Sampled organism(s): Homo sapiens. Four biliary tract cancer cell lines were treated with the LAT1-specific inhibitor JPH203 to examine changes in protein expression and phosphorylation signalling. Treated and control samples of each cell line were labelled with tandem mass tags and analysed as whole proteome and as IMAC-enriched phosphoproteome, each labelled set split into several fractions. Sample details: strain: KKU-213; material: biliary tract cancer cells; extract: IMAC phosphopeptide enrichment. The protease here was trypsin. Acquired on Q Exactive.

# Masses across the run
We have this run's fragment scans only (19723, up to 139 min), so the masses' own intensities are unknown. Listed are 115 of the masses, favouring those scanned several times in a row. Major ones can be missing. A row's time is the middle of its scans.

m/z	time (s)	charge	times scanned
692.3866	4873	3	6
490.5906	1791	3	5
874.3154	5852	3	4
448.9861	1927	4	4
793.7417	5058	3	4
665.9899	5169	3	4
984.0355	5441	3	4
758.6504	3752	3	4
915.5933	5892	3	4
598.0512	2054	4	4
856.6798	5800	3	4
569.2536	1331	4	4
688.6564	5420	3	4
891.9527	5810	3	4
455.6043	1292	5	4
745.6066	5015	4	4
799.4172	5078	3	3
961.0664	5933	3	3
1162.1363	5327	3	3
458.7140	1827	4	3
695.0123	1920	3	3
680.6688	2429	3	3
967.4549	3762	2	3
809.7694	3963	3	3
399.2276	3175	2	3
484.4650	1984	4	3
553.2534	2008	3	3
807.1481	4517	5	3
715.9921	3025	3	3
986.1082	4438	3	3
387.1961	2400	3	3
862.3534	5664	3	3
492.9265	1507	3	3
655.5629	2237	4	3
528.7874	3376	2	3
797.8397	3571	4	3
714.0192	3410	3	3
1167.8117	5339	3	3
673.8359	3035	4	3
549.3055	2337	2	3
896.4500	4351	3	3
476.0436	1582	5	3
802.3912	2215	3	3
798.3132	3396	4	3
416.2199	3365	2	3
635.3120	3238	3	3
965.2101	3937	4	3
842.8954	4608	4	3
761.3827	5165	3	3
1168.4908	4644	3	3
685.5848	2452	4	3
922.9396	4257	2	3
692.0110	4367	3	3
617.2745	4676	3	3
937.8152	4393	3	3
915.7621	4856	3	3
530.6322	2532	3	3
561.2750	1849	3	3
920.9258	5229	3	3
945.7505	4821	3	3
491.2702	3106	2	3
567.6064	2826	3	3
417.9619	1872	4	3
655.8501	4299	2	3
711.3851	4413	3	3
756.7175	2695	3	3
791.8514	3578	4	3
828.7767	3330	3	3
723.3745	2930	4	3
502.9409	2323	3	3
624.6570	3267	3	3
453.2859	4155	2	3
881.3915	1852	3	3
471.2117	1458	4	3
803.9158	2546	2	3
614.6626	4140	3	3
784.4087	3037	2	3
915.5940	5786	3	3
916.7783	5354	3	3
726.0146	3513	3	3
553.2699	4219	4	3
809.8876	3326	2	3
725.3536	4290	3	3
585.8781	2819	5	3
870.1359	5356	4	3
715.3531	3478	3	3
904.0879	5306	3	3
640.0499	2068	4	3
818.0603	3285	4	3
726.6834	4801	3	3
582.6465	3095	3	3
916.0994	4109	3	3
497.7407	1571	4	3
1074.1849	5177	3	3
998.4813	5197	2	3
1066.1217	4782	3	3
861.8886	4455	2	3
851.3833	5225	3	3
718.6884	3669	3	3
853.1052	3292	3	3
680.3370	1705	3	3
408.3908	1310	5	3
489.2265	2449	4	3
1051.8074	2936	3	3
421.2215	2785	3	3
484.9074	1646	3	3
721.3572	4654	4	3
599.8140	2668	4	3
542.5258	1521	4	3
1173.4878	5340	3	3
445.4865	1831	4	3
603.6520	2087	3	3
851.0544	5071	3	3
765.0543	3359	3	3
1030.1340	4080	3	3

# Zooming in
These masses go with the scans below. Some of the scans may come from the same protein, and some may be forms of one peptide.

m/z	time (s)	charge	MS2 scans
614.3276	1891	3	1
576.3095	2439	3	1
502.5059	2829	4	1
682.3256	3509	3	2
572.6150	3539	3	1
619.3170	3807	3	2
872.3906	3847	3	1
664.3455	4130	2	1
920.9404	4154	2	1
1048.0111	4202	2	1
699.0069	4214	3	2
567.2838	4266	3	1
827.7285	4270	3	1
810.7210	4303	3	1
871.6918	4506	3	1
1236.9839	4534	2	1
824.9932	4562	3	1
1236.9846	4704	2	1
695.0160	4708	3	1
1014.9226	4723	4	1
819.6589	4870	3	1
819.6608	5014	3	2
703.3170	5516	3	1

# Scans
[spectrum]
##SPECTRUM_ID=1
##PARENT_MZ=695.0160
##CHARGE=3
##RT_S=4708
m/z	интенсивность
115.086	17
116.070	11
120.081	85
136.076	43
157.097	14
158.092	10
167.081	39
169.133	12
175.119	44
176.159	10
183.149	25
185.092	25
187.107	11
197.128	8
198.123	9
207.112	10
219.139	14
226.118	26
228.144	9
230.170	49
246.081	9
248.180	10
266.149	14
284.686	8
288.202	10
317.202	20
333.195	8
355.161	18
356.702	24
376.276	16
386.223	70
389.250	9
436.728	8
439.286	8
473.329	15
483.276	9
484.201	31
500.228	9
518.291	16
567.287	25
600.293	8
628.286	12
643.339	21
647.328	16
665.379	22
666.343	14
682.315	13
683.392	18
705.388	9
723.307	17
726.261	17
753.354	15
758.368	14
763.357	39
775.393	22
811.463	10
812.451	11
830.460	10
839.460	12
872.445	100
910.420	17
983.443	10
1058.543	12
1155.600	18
Assigned peaks: y1 175.119, y2 288.202, y3 389.250, y4 518.291, y5 647.328, y6 775.393, y7 872.445, y7++ 436.728, y9 1058.543, y10 1155.600, b1 317.202, b2 484.201, y1-NH3 158.092, y6-NH3 758.368, b2-H3PO4 386.223, b3-H3PO4 483.276, b5-H3PO4 683.392, b5-H2O 763.357, b6-H3PO4 830.460, b6-H2O 910.420, internal PS-CO 157.097, internal PS-H2O 167.081, internal VP-CO 169.133, internal PS 185.092, internal SV 187.107, internal VP 197.128, internal PQ-CO 198.123, internal PQ 226.118, internal PQE 355.161, imm. F 120.081, whole tag 230.170
Putative peptide: [+229.1629]-SS[+79.9663]PLSFPSVPQEETLR
Reliability: 0.98
Source protein: Zinc finger protein 777 (ZNF777, Q9ULD5)

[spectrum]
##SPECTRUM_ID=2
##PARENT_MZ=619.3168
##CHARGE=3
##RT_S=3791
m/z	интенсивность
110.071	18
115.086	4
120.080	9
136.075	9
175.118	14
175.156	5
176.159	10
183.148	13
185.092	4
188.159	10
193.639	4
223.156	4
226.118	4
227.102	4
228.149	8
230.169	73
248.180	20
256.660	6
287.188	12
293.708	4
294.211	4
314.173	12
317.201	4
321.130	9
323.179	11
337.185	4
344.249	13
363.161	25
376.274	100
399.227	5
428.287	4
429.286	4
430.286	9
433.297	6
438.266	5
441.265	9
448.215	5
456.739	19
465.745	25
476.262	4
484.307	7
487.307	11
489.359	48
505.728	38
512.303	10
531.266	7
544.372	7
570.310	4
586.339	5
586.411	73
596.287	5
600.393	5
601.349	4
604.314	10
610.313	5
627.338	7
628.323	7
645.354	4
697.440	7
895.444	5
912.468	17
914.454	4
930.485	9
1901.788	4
Assigned peaks: y1 376.274, y2 489.359, y3 586.411, y3++ 293.708, b1++ 193.639, b4++ 363.161, b6++ 448.215, b7++ 505.728, y4-H2O 697.440, b2-H3PO4++ 228.149, b3-H3PO4++ 256.660, b4-H3PO4 627.338, b4-H3PO4++ 314.173, b6-H3PO4++ 399.227, b7-H3PO4 912.468, b7-H3PO4++ 456.739, internal EP 227.102, whole tag 230.169
Putative peptide: [+229.1629]-RS[+79.9663]GDLGDMEPLK[+229.1629]
Reliability: 0.99
Source protein: Catenin delta-1 (CTNND1, O60716)

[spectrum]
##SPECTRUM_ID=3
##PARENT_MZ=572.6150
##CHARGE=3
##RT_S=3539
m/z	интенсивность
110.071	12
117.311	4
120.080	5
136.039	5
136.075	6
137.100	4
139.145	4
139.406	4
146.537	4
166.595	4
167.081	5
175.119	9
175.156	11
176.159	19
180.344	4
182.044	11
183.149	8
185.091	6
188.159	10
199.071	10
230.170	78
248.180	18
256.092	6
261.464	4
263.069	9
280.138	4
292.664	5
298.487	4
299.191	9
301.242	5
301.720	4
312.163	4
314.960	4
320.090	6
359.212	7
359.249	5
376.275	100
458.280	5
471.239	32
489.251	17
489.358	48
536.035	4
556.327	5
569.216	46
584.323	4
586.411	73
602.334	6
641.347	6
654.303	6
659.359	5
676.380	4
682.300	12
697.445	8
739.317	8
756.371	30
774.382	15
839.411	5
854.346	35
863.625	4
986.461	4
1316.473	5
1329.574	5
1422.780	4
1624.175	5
Against scan 2, the neutral mass is about 140.11 Da lighter. The peaks in common include that scan's y1, y2 and y3.
Assigned peaks: y1 376.275, y2 489.358, y3 586.411, b3 569.216, b4 682.300, b5 739.317, b6 854.346, y1-NH3 359.249, y4-H2O 697.445, b3-H3PO4 471.239, b4-H3PO4 584.323, b5-H3PO4 641.347, b6-H3PO4 756.371, a4 654.303, internal DM[+15.9949] 263.069, internal GDM[+15.9949] 320.090, whole tag 230.170
Putative peptide: [+229.1629]-S[+79.9663]GDLGDM[+15.9949]EPLK[+229.1629]
Reliability: 0.99
Source protein: Catenin delta-1 (CTNND1, O60716)

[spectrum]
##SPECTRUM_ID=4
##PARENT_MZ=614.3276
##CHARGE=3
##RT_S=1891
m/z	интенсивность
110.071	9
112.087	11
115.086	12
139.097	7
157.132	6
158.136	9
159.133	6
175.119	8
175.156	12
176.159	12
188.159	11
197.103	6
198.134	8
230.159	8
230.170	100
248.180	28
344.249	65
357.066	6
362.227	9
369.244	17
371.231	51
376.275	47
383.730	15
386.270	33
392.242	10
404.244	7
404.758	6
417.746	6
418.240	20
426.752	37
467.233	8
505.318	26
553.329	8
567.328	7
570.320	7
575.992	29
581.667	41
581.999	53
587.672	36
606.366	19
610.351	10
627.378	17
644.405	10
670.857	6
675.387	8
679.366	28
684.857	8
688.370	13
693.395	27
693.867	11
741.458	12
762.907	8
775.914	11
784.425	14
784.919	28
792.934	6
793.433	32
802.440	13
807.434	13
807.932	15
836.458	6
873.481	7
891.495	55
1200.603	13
Assigned peaks: y1 376.275, y2 505.318, y3 606.366, y4 693.395, y6 891.495, b1 386.270, b4 627.378, b5++ 392.242, y4-H2O 675.387, y6-H2O 873.481, y11-H3PO4++ 679.366, b3-NH3 553.329, b4-NH3 610.351, b5-NH3++ 383.730, b6-H3PO4++ 426.752, b6-NH3++ 467.233, prec-H3PO4+++ 581.667, imm. R-NH3 112.087, whole tag 230.170, prec-H3PO4+++ iso1 581.999
Putative peptide: [+229.1629]-RPSGRS[+79.9663]PTSTEK[+229.1629]
Reliability: 0.99
Source protein: Pleckstrin homology domain-containing family G member 3 (PLEKHG3, A1L390)

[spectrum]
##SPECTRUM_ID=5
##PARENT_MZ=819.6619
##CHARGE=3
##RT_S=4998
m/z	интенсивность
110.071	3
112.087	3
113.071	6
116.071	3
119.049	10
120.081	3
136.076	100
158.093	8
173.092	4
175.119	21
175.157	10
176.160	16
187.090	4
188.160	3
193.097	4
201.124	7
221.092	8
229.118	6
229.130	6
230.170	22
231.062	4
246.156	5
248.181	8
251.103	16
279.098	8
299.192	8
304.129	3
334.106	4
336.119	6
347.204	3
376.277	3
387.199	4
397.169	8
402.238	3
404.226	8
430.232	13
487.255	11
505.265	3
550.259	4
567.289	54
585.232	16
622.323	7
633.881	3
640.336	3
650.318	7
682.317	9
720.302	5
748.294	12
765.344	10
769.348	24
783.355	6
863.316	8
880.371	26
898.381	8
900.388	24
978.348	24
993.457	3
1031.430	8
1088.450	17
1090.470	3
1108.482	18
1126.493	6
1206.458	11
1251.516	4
Assigned peaks: y1 175.119, y2 246.156, y3 347.204, y4 404.226, y5 567.289, y6 682.317, y7 769.348, y8 900.388, y9 1031.430, y10 1088.450, y11 1251.516, b1 397.169, b3 585.232, b4 748.294, b5 863.316, b6 978.348, b8 1206.458, y1-NH3 158.093, y2-NH3 229.130, y4-NH3 387.199, y5-NH3 550.259, b2-H3PO4 430.232, b3-H3PO4 487.255, b4-H3PO4 650.318, b5-H3PO4 765.344, b6-H3PO4 880.371, b7-H3PO4 993.457, b8-H3PO4 1108.482, a4 720.302, internal TA 173.092, internal GY-CO 193.097, internal DL-CO 201.124, internal GY 221.092, internal DL 229.118, internal DD 231.062, internal YD-CO 251.103, internal YD 279.098, internal MSD 334.106, internal GYD 336.119, imm. R-NH3 112.087, imm. Y 136.076, whole tag 230.170
Putative peptide: [+229.1629]-S[+79.9663]MGYDDLDYGMMSDYGTAR
Reliability: 0.99
Source protein: Catenin delta-1 (CTNND1, O60716)

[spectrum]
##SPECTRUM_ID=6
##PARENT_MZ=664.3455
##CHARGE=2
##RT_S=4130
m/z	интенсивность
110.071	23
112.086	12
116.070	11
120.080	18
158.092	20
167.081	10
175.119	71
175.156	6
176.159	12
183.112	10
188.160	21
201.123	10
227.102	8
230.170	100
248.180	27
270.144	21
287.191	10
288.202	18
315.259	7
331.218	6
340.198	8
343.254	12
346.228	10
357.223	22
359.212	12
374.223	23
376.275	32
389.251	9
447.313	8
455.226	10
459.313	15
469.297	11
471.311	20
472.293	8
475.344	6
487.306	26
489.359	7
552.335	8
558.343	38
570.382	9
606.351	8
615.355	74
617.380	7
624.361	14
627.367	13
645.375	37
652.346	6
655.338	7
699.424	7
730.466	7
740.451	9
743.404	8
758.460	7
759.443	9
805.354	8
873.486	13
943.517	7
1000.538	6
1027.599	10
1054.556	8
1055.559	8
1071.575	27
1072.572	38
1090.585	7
Assigned peaks: y1 175.119, y2 288.202, b1 287.191, b2 374.223, b3 487.306, b4 558.343, b5 645.375, b6 758.460, b7 873.486, y1-NH3 158.092, y3-H3PO4 357.223, y7-H3PO4 743.404, y9-H3PO4 943.517, b3-H2O 469.297, b5-H2O 627.367, b6-H2O 740.451, a2 346.228, a3 459.313, a5 617.380, a6 730.466, prec-H3PO4++ 615.355, prec-H2O++ 655.338, internal SL-H2O 183.112, internal SL 201.123, imm. R-NH3 112.086, whole tag 230.170
Putative peptide: [+229.1629]-GSLASLDS[+79.9663]LR
Reliability: 0.99
Source protein: Catenin delta-1 (CTNND1, O60716)

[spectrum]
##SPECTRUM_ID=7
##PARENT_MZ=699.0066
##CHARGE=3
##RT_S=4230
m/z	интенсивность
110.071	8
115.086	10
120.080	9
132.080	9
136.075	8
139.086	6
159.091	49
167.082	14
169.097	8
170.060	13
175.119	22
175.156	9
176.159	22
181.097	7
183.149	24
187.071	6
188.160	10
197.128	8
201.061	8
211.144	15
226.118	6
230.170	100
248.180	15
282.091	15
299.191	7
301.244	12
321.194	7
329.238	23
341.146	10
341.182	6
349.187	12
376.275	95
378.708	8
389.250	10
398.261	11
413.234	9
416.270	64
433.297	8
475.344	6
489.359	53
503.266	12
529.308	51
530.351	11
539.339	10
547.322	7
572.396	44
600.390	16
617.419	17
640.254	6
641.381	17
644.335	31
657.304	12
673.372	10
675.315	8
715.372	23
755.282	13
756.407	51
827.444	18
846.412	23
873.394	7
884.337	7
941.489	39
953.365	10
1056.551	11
Assigned peaks: y1 175.119, y3 389.250, b1 329.238, b2 416.270, b4 641.381, b5 756.407, b6 827.444, b7 941.489, y5-H3PO4 529.308, y6-H3PO4 644.335, y7-H3PO4 715.372, y8-H3PO4 846.412, y10-H3PO4 1056.551, b2-H2O 398.261, a1 301.244, internal PQD 341.146, whole tag 230.170
Putative peptide: [+229.1629]-VSPQDANPLMAN[+0.9840]GT[+79.9663]LTR
Reliability: 0.90
Source protein: Catenin delta-1 (CTNND1, O60716)

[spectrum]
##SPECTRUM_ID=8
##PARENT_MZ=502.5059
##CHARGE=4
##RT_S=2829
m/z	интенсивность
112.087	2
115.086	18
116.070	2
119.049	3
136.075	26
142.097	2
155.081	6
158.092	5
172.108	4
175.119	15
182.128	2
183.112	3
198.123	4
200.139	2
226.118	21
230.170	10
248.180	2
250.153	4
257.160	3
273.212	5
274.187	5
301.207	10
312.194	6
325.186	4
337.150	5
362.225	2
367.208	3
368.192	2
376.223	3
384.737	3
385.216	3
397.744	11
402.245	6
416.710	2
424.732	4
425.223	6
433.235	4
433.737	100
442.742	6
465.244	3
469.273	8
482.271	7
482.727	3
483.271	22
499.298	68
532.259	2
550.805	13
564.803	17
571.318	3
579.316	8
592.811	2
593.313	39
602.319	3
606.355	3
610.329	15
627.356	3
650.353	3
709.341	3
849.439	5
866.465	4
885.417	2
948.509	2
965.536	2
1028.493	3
Assigned peaks: y1 175.119, y2 274.187, y3 402.245, y4 499.298, y4++ 250.153, y5 627.356, b1 301.207, b6++ 482.727, b7++ 532.259, y1-NH3 158.092, y2-NH3 257.160, y3-NH3 385.216, y4-NH3 482.271, y5-NH3 610.329, b4-H3PO4++ 312.194, b5-H3PO4++ 376.223, b6-H3PO4 866.465, b6-H3PO4++ 433.737, b7-H3PO4 965.536, b7-H3PO4++ 483.271, b8-H3PO4++ 564.803, b9-H3PO4++ 593.313, a1 273.212, internal GP 155.081, internal PQ-CO 198.123, internal PQ 226.118, internal PQV 325.186, imm. R-NH3 112.087, imm. Y 136.075, whole tag 230.170
Putative peptide: [+229.1629]-APS[+79.9663]RQDVYGPQPQVR
Reliability: 0.99
Source protein: Catenin delta-1 (CTNND1, O60716)

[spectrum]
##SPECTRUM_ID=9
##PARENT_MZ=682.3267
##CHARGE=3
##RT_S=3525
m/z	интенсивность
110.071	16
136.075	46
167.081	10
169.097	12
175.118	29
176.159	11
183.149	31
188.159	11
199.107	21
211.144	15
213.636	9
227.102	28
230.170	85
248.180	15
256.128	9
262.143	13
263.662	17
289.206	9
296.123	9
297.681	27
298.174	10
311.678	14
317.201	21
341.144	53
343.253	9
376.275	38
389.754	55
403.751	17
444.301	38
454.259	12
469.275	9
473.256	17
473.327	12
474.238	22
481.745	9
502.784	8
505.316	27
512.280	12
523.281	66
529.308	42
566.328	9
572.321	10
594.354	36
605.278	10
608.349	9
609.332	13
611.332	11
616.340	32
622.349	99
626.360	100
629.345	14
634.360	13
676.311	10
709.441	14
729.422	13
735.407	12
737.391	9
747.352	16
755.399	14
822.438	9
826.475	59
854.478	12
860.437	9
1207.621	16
Assigned peaks: y1 175.118, y5 529.308, y6 626.360, y7 755.399, y8 854.478, b1 317.201, b2 454.259, y5-NH3 512.280, y6-H2O 608.349, y6-NH3 609.332, y7-H2O 737.391, b3-H3PO4 523.281, b3-H3PO4++ 262.143, b4-H3PO4 622.349, b4-H3PO4++ 311.678, b7-H3PO4++ 481.745, a1 289.206, internal PLS 298.174, internal PEN 341.144, imm. H 110.071, whole tag 230.170
Putative peptide: [+229.1629]-SHS[+79.9663]VPENMVEPPLSGR
Reliability: 0.99
Source protein: Pleckstrin homology domain-containing family G member 3 (PLEKHG3, A1L390)

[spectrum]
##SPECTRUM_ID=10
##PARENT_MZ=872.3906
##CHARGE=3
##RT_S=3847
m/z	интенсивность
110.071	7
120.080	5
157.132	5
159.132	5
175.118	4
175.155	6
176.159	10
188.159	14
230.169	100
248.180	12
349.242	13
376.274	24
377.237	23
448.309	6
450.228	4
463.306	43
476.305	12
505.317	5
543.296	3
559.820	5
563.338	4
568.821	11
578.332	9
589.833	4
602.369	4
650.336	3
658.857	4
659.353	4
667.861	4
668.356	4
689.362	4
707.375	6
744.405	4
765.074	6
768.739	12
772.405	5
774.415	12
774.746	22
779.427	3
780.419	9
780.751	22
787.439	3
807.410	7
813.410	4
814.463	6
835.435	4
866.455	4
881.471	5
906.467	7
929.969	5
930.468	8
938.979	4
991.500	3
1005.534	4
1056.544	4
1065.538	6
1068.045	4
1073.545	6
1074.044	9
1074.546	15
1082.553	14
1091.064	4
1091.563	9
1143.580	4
Assigned peaks: y1 376.274, y2 463.306, y3 578.332, y4 707.375, y5 835.435, y6 906.467, y7 1005.534, b1 377.237, b2 476.305, b3 563.338, y4-H2O 689.362, b5-H3PO4 779.427, b6-H3PO4 866.455, b8-H3PO4++ 589.833, a1 349.242, a2 448.309, imm. F 120.080, whole tag 230.169
Putative peptide: [+229.1629]-FVSS[+79.9663]FSRRS[+79.9663]S[+79.9663]VAQEDSK[+229.1629]
Reliability: 0.55
Not ruled out: [+229.1629]-FVSSFS[+79.9663]RRS[+79.9663]S[+79.9663]VAQEDSK[+229.1629] (prob. 0.30); anything else (prob. 0.15)
Source protein: Pleckstrin homology domain-containing family G member 3 (PLEKHG3, A1L390)

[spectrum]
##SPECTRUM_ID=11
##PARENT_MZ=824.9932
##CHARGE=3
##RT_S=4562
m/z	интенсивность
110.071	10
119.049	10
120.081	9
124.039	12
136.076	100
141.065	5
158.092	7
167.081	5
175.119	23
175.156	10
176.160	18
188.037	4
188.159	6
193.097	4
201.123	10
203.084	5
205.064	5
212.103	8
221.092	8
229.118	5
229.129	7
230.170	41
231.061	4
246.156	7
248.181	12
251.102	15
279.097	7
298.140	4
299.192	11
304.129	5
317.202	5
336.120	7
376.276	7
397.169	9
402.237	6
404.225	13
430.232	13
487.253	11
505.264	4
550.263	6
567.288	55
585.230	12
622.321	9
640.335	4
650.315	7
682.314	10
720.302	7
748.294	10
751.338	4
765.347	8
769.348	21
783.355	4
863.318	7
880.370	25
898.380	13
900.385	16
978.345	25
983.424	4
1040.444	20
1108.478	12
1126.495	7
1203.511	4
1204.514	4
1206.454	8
Relative to scan 5, this peptide measures about 15.99 Da heavier. Recurring here: scan 5's b8, y1, y2, y4, y5, y6, y7 and y8.
Assigned peaks: y1 175.119, y2 246.156, y4 404.225, y5 567.288, y6 682.314, y7 769.348, y8 900.385, b1 397.169, b3 585.230, b4 748.294, b5 863.318, b6 978.345, b8 1206.454, y1-NH3 158.092, y2-NH3 229.129, y5-NH3 550.263, y7-H2O 751.338, y9-CH4SO 983.424, y10-CH4SO 1040.444, y11-CH4SO 1203.511, b2-H3PO4 430.232, b3-H3PO4 487.253, b4-H3PO4 650.315, b5-H3PO4 765.347, b6-H3PO4 880.370, b8-H3PO4 1108.478, a4 720.302, internal GY-CO 193.097, internal DL-CO 201.123, internal GM[+15.9949] 205.064, internal GY 221.092, internal DL 229.118, internal DD 231.061, internal YD-CO 251.102, internal YD 279.097, internal GYD 336.120, imm. Y 136.076, whole tag 230.170, y11-CH4SO iso1 1204.514
Putative peptide: [+229.1629]-S[+79.9663]MGYDDLDYGM[+15.9949]MSDYGTAR
Reliability: 0.99
Source protein: Catenin delta-1 (CTNND1, O60716)

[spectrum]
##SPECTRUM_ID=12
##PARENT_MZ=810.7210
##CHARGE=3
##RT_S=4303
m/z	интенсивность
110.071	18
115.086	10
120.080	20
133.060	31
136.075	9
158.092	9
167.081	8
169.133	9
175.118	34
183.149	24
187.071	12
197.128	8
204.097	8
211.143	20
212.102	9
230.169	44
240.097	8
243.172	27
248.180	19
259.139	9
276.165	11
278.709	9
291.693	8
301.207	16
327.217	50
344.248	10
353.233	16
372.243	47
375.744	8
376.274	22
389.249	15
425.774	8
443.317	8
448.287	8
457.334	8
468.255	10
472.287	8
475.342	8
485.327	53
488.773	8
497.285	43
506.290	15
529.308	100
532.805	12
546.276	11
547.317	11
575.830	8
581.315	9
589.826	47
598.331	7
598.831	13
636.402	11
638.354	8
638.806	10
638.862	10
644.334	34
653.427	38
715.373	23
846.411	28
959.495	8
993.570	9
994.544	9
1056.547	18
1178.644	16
Assigned peaks: y1 175.118, y2 276.165, y3 389.249, b2++ 243.172, b7++ 546.276, y1-NH3 158.092, y2-NH3 259.139, y4-H3PO4 472.287, y5-H3PO4 529.308, b4-H3PO4 653.427, b4-H3PO4++ 327.217, b5-H3PO4++ 375.744, b6-NH3 959.495, b7-H3PO4 993.570, b7-H3PO4++ 497.285, b8-H3PO4++ 532.805, b9-H3PO4 1178.644, b9-H3PO4++ 589.826, b10-H3PO4++ 638.354, internal PL-CO 183.149, internal DA 187.071, internal PL 211.143, internal NP 212.102, whole tag 230.169
Putative peptide: [+229.1629]-VRVS[+79.9663]PQDANPLMANGT[+79.9663]LTR selected as M+1
Reliability: 0.35
Not ruled out: anything else (prob. 0.65)
Source protein: Catenin delta-1 (CTNND1, O60716), if the peptide is right

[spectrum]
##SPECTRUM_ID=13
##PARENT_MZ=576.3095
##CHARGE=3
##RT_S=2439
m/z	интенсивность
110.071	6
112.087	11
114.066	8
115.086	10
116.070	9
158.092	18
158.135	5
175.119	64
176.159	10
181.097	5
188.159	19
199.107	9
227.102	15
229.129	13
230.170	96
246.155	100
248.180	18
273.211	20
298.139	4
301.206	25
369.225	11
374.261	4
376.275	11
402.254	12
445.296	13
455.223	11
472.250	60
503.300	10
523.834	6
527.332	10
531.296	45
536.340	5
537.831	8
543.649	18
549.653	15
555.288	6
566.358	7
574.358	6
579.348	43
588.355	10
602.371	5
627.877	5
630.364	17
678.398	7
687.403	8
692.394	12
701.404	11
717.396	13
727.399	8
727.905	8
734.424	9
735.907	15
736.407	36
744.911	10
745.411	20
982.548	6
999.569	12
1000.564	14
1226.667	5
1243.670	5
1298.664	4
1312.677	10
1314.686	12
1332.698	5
Assigned peaks: y1 175.119, y2 246.155, y4 472.250, b1 301.206, b2 402.254, b3 531.296, b4 630.364, b5 717.396, b6++ 537.831, y1-NH3 158.092, y2-NH3 229.129, y4-NH3 455.223, y5-H3PO4 555.288, y7-H3PO4 999.569, b7-H3PO4++ 579.348, b8-H3PO4++ 627.877, b9-H3PO4++ 692.394, a1 273.211, a2 374.261, a3 503.300, a4 602.371, prec-H3PO4+++ 543.649, internal PE-CO 199.107, internal PE 227.102, internal PEA 298.139, internal SK[+229.1629] 445.296, imm. R-NH3 112.087, whole tag 230.170, y7-H3PO4 iso1 1000.564
Putative peptide: [+229.1629]-ATEVSK[+229.1629]T[+79.9663]PEAR
Reliability: 0.99
Source protein: Melanoma-associated antigen D2 (MAGED2, Q9UNF1)

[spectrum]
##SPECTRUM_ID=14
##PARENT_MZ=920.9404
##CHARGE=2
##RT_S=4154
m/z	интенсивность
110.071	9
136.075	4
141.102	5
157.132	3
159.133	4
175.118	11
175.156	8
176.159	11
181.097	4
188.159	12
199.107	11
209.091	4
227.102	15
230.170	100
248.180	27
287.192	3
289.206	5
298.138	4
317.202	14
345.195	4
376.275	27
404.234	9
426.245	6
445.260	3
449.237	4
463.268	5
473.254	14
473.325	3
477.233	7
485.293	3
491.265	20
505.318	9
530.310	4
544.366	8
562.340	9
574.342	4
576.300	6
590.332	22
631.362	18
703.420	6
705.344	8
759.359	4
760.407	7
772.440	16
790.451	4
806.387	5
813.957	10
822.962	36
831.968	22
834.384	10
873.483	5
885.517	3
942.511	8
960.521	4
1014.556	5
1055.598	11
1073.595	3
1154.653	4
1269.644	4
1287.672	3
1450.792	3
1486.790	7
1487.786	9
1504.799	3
Assigned peaks: y1 376.275, y2 505.318, b1 317.202, b2 404.234, b3 491.265, b4 590.332, b5 703.420, y3-H3PO4 574.342, y4-H3PO4 631.362, y5-H3PO4 760.407, y6-H3PO4 873.483, y6-H2O++ 477.233, b3-H2O 473.254, b6-H3PO4 772.440, b7-H3PO4 885.517, b8-H3PO4 1014.556, a1 289.206, a3 463.268, a4 562.340, whole tag 230.170
Putative peptide: [+229.1629]-SSSVLS[+79.9663]LEGS[+79.9663]EK[+229.1629]
Reliability: 0.99
Source protein: Pleckstrin homology domain-containing family G member 3 (PLEKHG3, A1L390)

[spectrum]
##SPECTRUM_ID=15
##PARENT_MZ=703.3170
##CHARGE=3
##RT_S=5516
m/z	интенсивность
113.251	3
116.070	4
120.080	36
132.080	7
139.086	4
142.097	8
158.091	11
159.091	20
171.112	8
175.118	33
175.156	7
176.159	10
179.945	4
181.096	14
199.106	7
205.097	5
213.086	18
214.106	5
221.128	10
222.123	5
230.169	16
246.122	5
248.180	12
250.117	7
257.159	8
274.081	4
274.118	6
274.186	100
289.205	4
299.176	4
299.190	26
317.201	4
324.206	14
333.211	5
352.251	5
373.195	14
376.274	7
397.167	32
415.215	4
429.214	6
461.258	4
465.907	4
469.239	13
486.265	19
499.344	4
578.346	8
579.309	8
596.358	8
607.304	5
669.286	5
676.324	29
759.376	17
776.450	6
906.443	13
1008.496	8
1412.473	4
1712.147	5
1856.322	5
Assigned peaks: y1 175.118, y2 274.186, y4 486.265, y6 759.376, y7 906.443, b1 397.167, b3 607.304, y1-NH3 158.091, y2-NH3 257.159, y4-NH3 469.239, b4-H3PO4 596.358, b4-H2O 676.324, a3 579.309, internal PT-CO 171.112, internal PT-H2O 181.096, internal PT 199.106, internal PD 213.086, internal SW-CO 246.122, internal SW 274.118, imm. F 120.080, imm. W 159.091, whole tag 230.169
Putative peptide: [+229.1629]-S[+79.9663]PLSPTET[+79.9663]FSWPDVR
Reliability: 0.40
Not ruled out: [+229.1629]-S[+79.9663]PLSPT[+79.9663]ETFSWPDVR (prob. 0.35); [+229.1629]-S[+79.9663]PLS[+79.9663]PTETFSWPDVR (prob. 0.20)
Source protein: Pleckstrin homology domain-containing family G member 3 (PLEKHG3, A1L390)

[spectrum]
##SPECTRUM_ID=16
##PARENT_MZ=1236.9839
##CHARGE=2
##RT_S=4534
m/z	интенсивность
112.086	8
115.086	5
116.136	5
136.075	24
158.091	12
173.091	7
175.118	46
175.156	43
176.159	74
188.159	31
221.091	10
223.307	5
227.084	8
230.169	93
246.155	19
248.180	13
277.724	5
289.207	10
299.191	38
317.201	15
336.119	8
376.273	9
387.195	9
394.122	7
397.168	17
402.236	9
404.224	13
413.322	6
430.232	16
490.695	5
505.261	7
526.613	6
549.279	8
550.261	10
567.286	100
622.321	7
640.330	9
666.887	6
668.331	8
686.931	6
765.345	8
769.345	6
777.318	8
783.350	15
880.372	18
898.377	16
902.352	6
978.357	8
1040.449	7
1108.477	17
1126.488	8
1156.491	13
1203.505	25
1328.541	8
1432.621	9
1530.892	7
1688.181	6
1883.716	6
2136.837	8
Assigned peaks: y1 175.118, y2 246.155, y4 404.224, y5 567.286, y7 769.345, b1 317.201, b3 505.261, b4 668.331, b5 783.350, b6 898.377, b8 1126.488, y1-NH3 158.091, y4-NH3 387.195, y5-H2O 549.279, y5-NH3 550.261, y10-CH4SO 1040.449, b2-H2O 430.232, b5-H2O 765.345, b6-H2O 880.372, b8-H2O 1108.477, a1 289.207, a4 640.330, internal TA 173.091, internal GY 221.091, internal GYD 336.119, internal YDD 394.122, imm. R-NH3 112.086, imm. Y 136.075, whole tag 230.169
Putative peptide: [+229.1629]-SMGYDDLDY[+79.9663]GMM[+15.9949]SDYGTAR
Reliability: 0.50
Not ruled out: [+229.1629]-SMGYDDLDY[+79.9663]GM[+15.9949]MSDYGTAR (prob. 0.45)
Source protein: Catenin delta-1 (CTNND1, O60716)

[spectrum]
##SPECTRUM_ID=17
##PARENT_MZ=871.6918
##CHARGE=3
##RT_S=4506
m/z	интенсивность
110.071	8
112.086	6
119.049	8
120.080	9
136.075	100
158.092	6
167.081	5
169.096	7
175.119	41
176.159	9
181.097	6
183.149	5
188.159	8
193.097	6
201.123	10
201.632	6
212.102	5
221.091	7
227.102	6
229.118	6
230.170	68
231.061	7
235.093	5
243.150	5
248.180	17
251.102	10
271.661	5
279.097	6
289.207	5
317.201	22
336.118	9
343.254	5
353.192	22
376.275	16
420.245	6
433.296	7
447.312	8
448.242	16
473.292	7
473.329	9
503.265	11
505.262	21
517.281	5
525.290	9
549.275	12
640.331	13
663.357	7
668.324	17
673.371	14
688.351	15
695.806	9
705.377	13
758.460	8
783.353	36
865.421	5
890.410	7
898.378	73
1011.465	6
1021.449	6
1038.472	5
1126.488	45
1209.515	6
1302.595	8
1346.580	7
Assigned peaks: y1 175.119, y3++ 201.632, b1 317.201, b2 448.242, b3 505.262, b4 668.324, b5 783.353, b6 898.378, b7 1011.465, b8 1126.488, b10 1346.580, y1-NH3 158.092, y4-H3PO4++ 243.150, y5-H3PO4++ 271.661, y6-H3PO4 705.377, y6-H3PO4++ 353.192, y9-H3PO4 1038.472, a1 289.207, a2 420.245, a4 640.331, internal GY-CO 193.097, internal DL-CO 201.123, internal GY 221.091, internal DL 229.118, internal DD 231.061, internal YD-CO 251.102, internal YD 279.097, internal GYD 336.118, imm. R-NH3 112.086, imm. Y 136.075, whole tag 230.170
Putative peptide: [+229.1629]-SMGYDDLDYGMMSDYGT[+79.9663]ARR
Reliability: 0.99
Source protein: Catenin delta-1 (CTNND1, O60716)

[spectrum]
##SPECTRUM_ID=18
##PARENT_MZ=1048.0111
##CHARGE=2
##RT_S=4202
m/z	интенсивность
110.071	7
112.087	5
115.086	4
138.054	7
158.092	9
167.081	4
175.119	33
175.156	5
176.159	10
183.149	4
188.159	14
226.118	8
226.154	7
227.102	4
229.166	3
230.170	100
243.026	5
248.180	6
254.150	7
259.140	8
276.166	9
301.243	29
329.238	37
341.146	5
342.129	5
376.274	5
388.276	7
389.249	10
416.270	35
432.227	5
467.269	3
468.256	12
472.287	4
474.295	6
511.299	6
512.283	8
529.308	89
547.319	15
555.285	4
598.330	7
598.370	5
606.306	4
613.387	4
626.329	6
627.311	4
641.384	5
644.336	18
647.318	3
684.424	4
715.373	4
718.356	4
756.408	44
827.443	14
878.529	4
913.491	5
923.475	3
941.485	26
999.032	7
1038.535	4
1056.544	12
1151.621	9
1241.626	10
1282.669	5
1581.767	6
The same neutral mass as scan 7, in a different charge state and at about the same time. Recurring here: that scan's b1, b2, b4, b5, b6, b7, y1 and y3.
Assigned peaks: y1 175.119, y2 276.166, y3 389.249, b1 329.238, b2 416.270, b4 641.384, b5 756.408, b6 827.443, b7 941.485, b8 1038.535, b9 1151.621, b10 1282.669, y1-NH3 158.092, y2-NH3 259.140, y4-H3PO4 472.287, y5-H3PO4 529.308, y6-H3PO4 644.336, y7-H3PO4 715.373, y10-H3PO4 1056.544, y12-H3PO4 1241.626, y15-H3PO4 1581.767, b7-H2O 923.475, a1 301.243, a2 388.276, a4 613.387, a7 913.491, internal PQ 226.118, internal PQD 341.146, imm. R-NH3 112.087, whole tag 230.170
Putative peptide: [+229.1629]-VSPQDANPLMAN[+0.9840]GT[+79.9663]LTR
Reliability: 0.90
Source protein: Catenin delta-1 (CTNND1, O60716)

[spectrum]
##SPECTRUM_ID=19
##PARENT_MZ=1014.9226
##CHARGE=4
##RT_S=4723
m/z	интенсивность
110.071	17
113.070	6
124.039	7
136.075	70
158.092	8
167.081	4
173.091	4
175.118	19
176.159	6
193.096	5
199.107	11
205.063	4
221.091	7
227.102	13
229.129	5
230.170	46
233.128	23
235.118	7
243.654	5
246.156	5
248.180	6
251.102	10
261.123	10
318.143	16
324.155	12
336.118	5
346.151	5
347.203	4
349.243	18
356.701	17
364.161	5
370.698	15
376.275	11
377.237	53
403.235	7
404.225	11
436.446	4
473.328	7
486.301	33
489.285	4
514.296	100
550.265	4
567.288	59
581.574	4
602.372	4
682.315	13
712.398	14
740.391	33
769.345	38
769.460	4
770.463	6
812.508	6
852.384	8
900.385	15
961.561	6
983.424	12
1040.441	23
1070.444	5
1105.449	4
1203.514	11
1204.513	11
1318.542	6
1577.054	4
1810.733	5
Assigned peaks: y1 175.118, y2 246.156, y3 347.203, y4 404.225, y5 567.288, y6 682.315, y7 769.345, y8 900.385, b1 377.237, b2 514.296, b4 740.391, b4++ 370.698, y1-NH3 158.092, y2-NH3 229.129, y5-NH3 550.265, y10-H2O 1070.444, a1 349.243, a2 486.301, a4 712.398, internal TA 173.091, internal YG-CO 193.096, internal PE-CO 199.107, internal M[+15.9949]G 205.063, internal YG 221.091, internal PE 227.102, internal PY-CO 233.128, internal HP 235.118, internal PY 261.123, internal PYG 318.143, internal PEP 324.155, internal GYD 336.118, internal HPE-H2O 346.151, internal HPE 364.161, imm. H 110.071, imm. Y 136.075, whole tag 230.170
Putative peptide: [+229.1629]-FHPEPYGLEDDQRS[+79.9663]M[+15.9949]GYDDLDYGMMSDYGTAR
Reliability: 0.30
Not ruled out: [+229.1629]-FHPEPYGLEDDQRSM[+15.9949]GYDDLDY[+79.9663]GMMSDYGTAR (prob. 0.25); [+229.1629]-FHPEPYGLEDDQRSM[+15.9949]GY[+79.9663]DDLDYGMMSDYGTAR (prob. 0.15); [+229.1629]-FHPEPY[+79.9663]GLEDDQRSM[+15.9949]GYDDLDYGMMSDYGTAR (prob. 0.10); anything else (prob. 0.20)
Source protein: Catenin delta-1 (CTNND1, O60716)

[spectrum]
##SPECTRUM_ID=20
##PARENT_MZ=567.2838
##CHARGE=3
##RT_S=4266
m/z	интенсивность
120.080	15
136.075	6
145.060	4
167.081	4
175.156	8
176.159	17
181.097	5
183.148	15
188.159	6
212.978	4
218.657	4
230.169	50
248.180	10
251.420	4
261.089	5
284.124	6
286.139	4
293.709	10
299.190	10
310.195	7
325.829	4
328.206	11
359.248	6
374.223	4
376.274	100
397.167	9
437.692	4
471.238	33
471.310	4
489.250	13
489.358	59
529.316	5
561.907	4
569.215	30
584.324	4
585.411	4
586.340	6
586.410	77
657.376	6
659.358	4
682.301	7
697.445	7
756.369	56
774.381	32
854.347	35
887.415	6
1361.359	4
Relative to scan 3, this peptide measures about 15.99 Da lighter. The peaks in common include that scan's b3, b4, b6, y1, y2 and y3.
Assigned peaks: y1 376.274, y2 489.358, y3 586.410, y3++ 293.709, b1 397.167, b3 569.215, b4 682.301, b6 854.347, y1-NH3 359.248, y4-H2O 697.445, b3-H3PO4 471.238, b4-H3PO4 584.324, b6-H3PO4 756.369, b7-H3PO4 887.415, internal ME 261.089, internal GDL 286.139, whole tag 230.169
Putative peptide: [+229.1629]-S[+79.9663]GDLGDMEPLK[+229.1629]
Reliability: 0.99
Source protein: Catenin delta-1 (CTNND1, O60716)

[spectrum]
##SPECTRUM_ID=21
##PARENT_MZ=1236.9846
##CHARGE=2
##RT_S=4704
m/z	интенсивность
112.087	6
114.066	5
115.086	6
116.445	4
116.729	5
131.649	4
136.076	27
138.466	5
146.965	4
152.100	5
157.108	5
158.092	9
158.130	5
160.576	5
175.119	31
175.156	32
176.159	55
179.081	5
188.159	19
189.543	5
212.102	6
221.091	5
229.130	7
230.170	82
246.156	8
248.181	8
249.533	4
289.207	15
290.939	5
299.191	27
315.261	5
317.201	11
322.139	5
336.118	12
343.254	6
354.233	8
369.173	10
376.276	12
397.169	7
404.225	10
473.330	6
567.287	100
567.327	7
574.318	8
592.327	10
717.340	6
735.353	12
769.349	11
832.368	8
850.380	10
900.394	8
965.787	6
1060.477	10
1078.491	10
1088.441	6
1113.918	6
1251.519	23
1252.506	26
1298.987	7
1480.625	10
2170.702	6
The same neutral mass as scan 11, in a different charge state, but 2 min later. A modification may sit on another residue here, which would move the fragments between the two sites. Shared peaks include that scan's b1, y1, y2, y4, y5, y7 and y8.
Assigned peaks: y1 175.119, y2 246.156, y4 404.225, y5 567.287, y7 769.349, y8 900.394, y10 1088.441, y11 1251.519, b1 397.169, y1-H2O 157.108, y1-NH3 158.092, y2-NH3 229.130, a1 369.173, internal YGT 322.139, internal GYD 336.118, imm. R-NH3 112.087, imm. Y 136.076, whole tag 230.170
Putative peptide: [+229.1629]-S[+79.9663]M[+15.9949]GYDDLDYGMMSDYGTAR
Reliability: 0.90
Not ruled out: [+229.1629]-SM[+15.9949]GY[+79.9663]DDLDYGMMSDYGTAR (prob. 0.10)
Source protein: Catenin delta-1 (CTNND1, O60716)

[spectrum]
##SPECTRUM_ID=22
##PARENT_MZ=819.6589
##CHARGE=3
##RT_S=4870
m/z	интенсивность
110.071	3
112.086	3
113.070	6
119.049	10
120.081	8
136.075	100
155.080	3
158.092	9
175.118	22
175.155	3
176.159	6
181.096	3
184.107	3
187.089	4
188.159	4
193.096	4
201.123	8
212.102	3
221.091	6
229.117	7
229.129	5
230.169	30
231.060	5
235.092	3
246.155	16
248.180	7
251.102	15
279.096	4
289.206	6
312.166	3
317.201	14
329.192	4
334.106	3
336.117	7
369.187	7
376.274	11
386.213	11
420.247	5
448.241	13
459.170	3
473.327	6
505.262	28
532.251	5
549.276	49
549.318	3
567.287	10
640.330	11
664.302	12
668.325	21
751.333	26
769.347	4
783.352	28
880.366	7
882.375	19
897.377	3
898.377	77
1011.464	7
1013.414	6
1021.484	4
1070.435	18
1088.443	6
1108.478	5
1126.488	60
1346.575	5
Relative to scan 17, this peptide measures about 156.10 Da lighter. Recurring here: that scan's b3, b4, b5, b6, b7, b8, b10 and y1.
Assigned peaks: y1 175.118, y2 246.155, b1 317.201, b2 448.241, b3 505.262, b4 668.325, b5 783.352, b6 898.377, b7 1011.464, b8 1126.488, b10 1346.575, y1-NH3 158.092, y2-NH3 229.129, y3-H3PO4 329.192, y4-H3PO4 386.213, y5-H3PO4 549.276, y6-H3PO4 664.302, y7-H3PO4 751.333, y8-H3PO4 882.375, y9-H3PO4 1013.414, y10-H3PO4 1070.435, b6-H2O 880.366, b8-H2O 1108.478, a1 289.206, a2 420.247, a4 640.330, internal GY-CO 193.096, internal DL-CO 201.123, internal GY 221.091, internal DL 229.117, internal DD 231.060, internal YD-CO 251.102, internal YD 279.096, internal MSD 334.106, internal GYD 336.117, internal DDLD 459.170, imm. R-NH3 112.086, imm. Y 136.075, whole tag 230.169
Putative peptide: [+229.1629]-SMGYDDLDYGMMSDYGT[+79.9663]AR
Reliability: 0.99
Source protein: Catenin delta-1 (CTNND1, O60716)

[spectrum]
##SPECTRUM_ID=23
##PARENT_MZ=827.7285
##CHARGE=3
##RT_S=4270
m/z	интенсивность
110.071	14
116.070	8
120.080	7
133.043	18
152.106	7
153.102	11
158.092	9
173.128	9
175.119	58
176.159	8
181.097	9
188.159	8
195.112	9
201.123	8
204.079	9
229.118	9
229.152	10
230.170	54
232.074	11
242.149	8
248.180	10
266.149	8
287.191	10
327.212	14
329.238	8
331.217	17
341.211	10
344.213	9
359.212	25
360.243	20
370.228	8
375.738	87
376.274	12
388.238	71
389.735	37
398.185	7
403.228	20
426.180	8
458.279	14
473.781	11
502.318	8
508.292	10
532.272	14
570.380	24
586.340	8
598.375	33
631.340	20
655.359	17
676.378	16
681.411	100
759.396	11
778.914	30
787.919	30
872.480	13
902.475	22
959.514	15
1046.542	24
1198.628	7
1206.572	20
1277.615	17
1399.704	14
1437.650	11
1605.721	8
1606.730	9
Assigned peaks: y1 175.119, y3 403.228, y4 532.272, y5 631.340, y6 759.396, y7 872.480, y8 959.514, y9 1046.542, y10 1206.572, y11 1277.615, y12 1437.650, y14 1605.721, b1 287.191, b2 388.238, b4 598.375, y1-NH3 158.092, b2-H2O 370.228, b5-H3PO4 681.411, a2 360.243, a4 570.380, internal SL-CO 173.128, internal PP 195.112, internal SL 201.123, internal AC[+57.0215]-CO 204.079, internal VE 229.118, internal AC[+57.0215] 232.074, internal LQ 242.149, internal PPA 266.149, internal PPAC[+57.0215] 426.180, imm. C(cam) 133.043, whole tag 230.170, y14 iso1 1606.730
Putative peptide: [+229.1629]-GTPLT[+79.9663]PPAC[+57.0215]AC[+57.0215]SSLQVEVER
Reliability: 0.99
Source protein: Serine/threonine-protein kinase Nek9 (NEK9, Q8TD19)

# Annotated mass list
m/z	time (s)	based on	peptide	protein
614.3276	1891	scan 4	[+229.1629]-RPSGRS[+79.9663]PTSTEK[+229.1629]	PLEKHG3
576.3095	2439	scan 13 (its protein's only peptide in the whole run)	[+229.1629]-ATEVSK[+229.1629]T[+79.9663]PEAR	MAGED2 (rests on one peptide)
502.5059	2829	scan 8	[+229.1629]-APS[+79.9663]RQDVYGPQPQVR	CTNND1
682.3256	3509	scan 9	[+229.1629]-SHS[+79.9663]VPENMVEPPLSGR	PLEKHG3
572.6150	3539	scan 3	[+229.1629]-S[+79.9663]GDLGDM[+15.9949]EPLK[+229.1629]	CTNND1
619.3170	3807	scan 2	[+229.1629]-RS[+79.9663]GDLGDMEPLK[+229.1629]	CTNND1
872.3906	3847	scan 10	[+229.1629]-FVSS[+79.9663]FSRRS[+79.9663]S[+79.9663]VAQEDSK[+229.1629] (site uncertain)	PLEKHG3
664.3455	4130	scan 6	[+229.1629]-GSLASLDS[+79.9663]LR	CTNND1
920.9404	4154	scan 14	[+229.1629]-SSSVLS[+79.9663]LEGS[+79.9663]EK[+229.1629]	PLEKHG3
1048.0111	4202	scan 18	[+229.1629]-VSPQDANPLMAN[+0.9840]GT[+79.9663]LTR	CTNND1
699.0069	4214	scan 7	[+229.1629]-VSPQDANPLMAN[+0.9840]GT[+79.9663]LTR	CTNND1
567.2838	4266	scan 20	[+229.1629]-S[+79.9663]GDLGDMEPLK[+229.1629]	CTNND1
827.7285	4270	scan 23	[+229.1629]-GTPLT[+79.9663]PPAC[+57.0215]AC[+57.0215]SSLQVEVER	NEK9
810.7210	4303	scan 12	[+229.1629]-VRVS[+79.9663]PQDANPLMANGT[+79.9663]LTR selected as M+1 (only a guess)	CTNND1, if the peptide is right
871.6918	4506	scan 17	[+229.1629]-SMGYDDLDYGMMSDYGT[+79.9663]ARR	CTNND1
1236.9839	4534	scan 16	[+229.1629]-SMGYDDLDY[+79.9663]GMM[+15.9949]SDYGTAR (site uncertain)	CTNND1
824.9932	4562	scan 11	[+229.1629]-S[+79.9663]MGYDDLDYGM[+15.9949]MSDYGTAR	CTNND1
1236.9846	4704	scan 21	[+229.1629]-S[+79.9663]M[+15.9949]GYDDLDYGMMSDYGTAR (site uncertain)	CTNND1
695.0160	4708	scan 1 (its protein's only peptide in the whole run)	[+229.1629]-SS[+79.9663]PLSFPSVPQEETLR	ZNF777 (rests on one peptide)
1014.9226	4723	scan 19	[+229.1629]-FHPEPYGLEDDQRS[+79.9663]M[+15.9949]GYDDLDYGMMSDYGTAR (site uncertain)	CTNND1
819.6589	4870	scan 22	[+229.1629]-SMGYDDLDYGMMSDYGT[+79.9663]AR	CTNND1
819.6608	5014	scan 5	[+229.1629]-S[+79.9663]MGYDDLDYGMMSDYGTAR	CTNND1
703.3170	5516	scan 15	[+229.1629]-S[+79.9663]PLSPTET[+79.9663]FSWPDVR (site uncertain)	PLEKHG3

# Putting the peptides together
- Scans 2, 3, 5, 6, 7, 8, 11, 16, 17, 18, 19, 20, 21 and 22: 8 peptides of Catenin delta-1 (CTNND1, O60716). These scans cover residues 46-62, 250-264, 275-307, 345-354 and 919-930 of its 968 residues. Scan 12 may belong here too.
- Scans 4, 9, 10, 14 and 15: 5 peptides of Pleckstrin homology domain-containing family G member 3 (PLEKHG3, A1L390). These scans cover residues 483-494, 609-625, 638-649, 1037-1051 and 1079-1094 of its 1219 residues.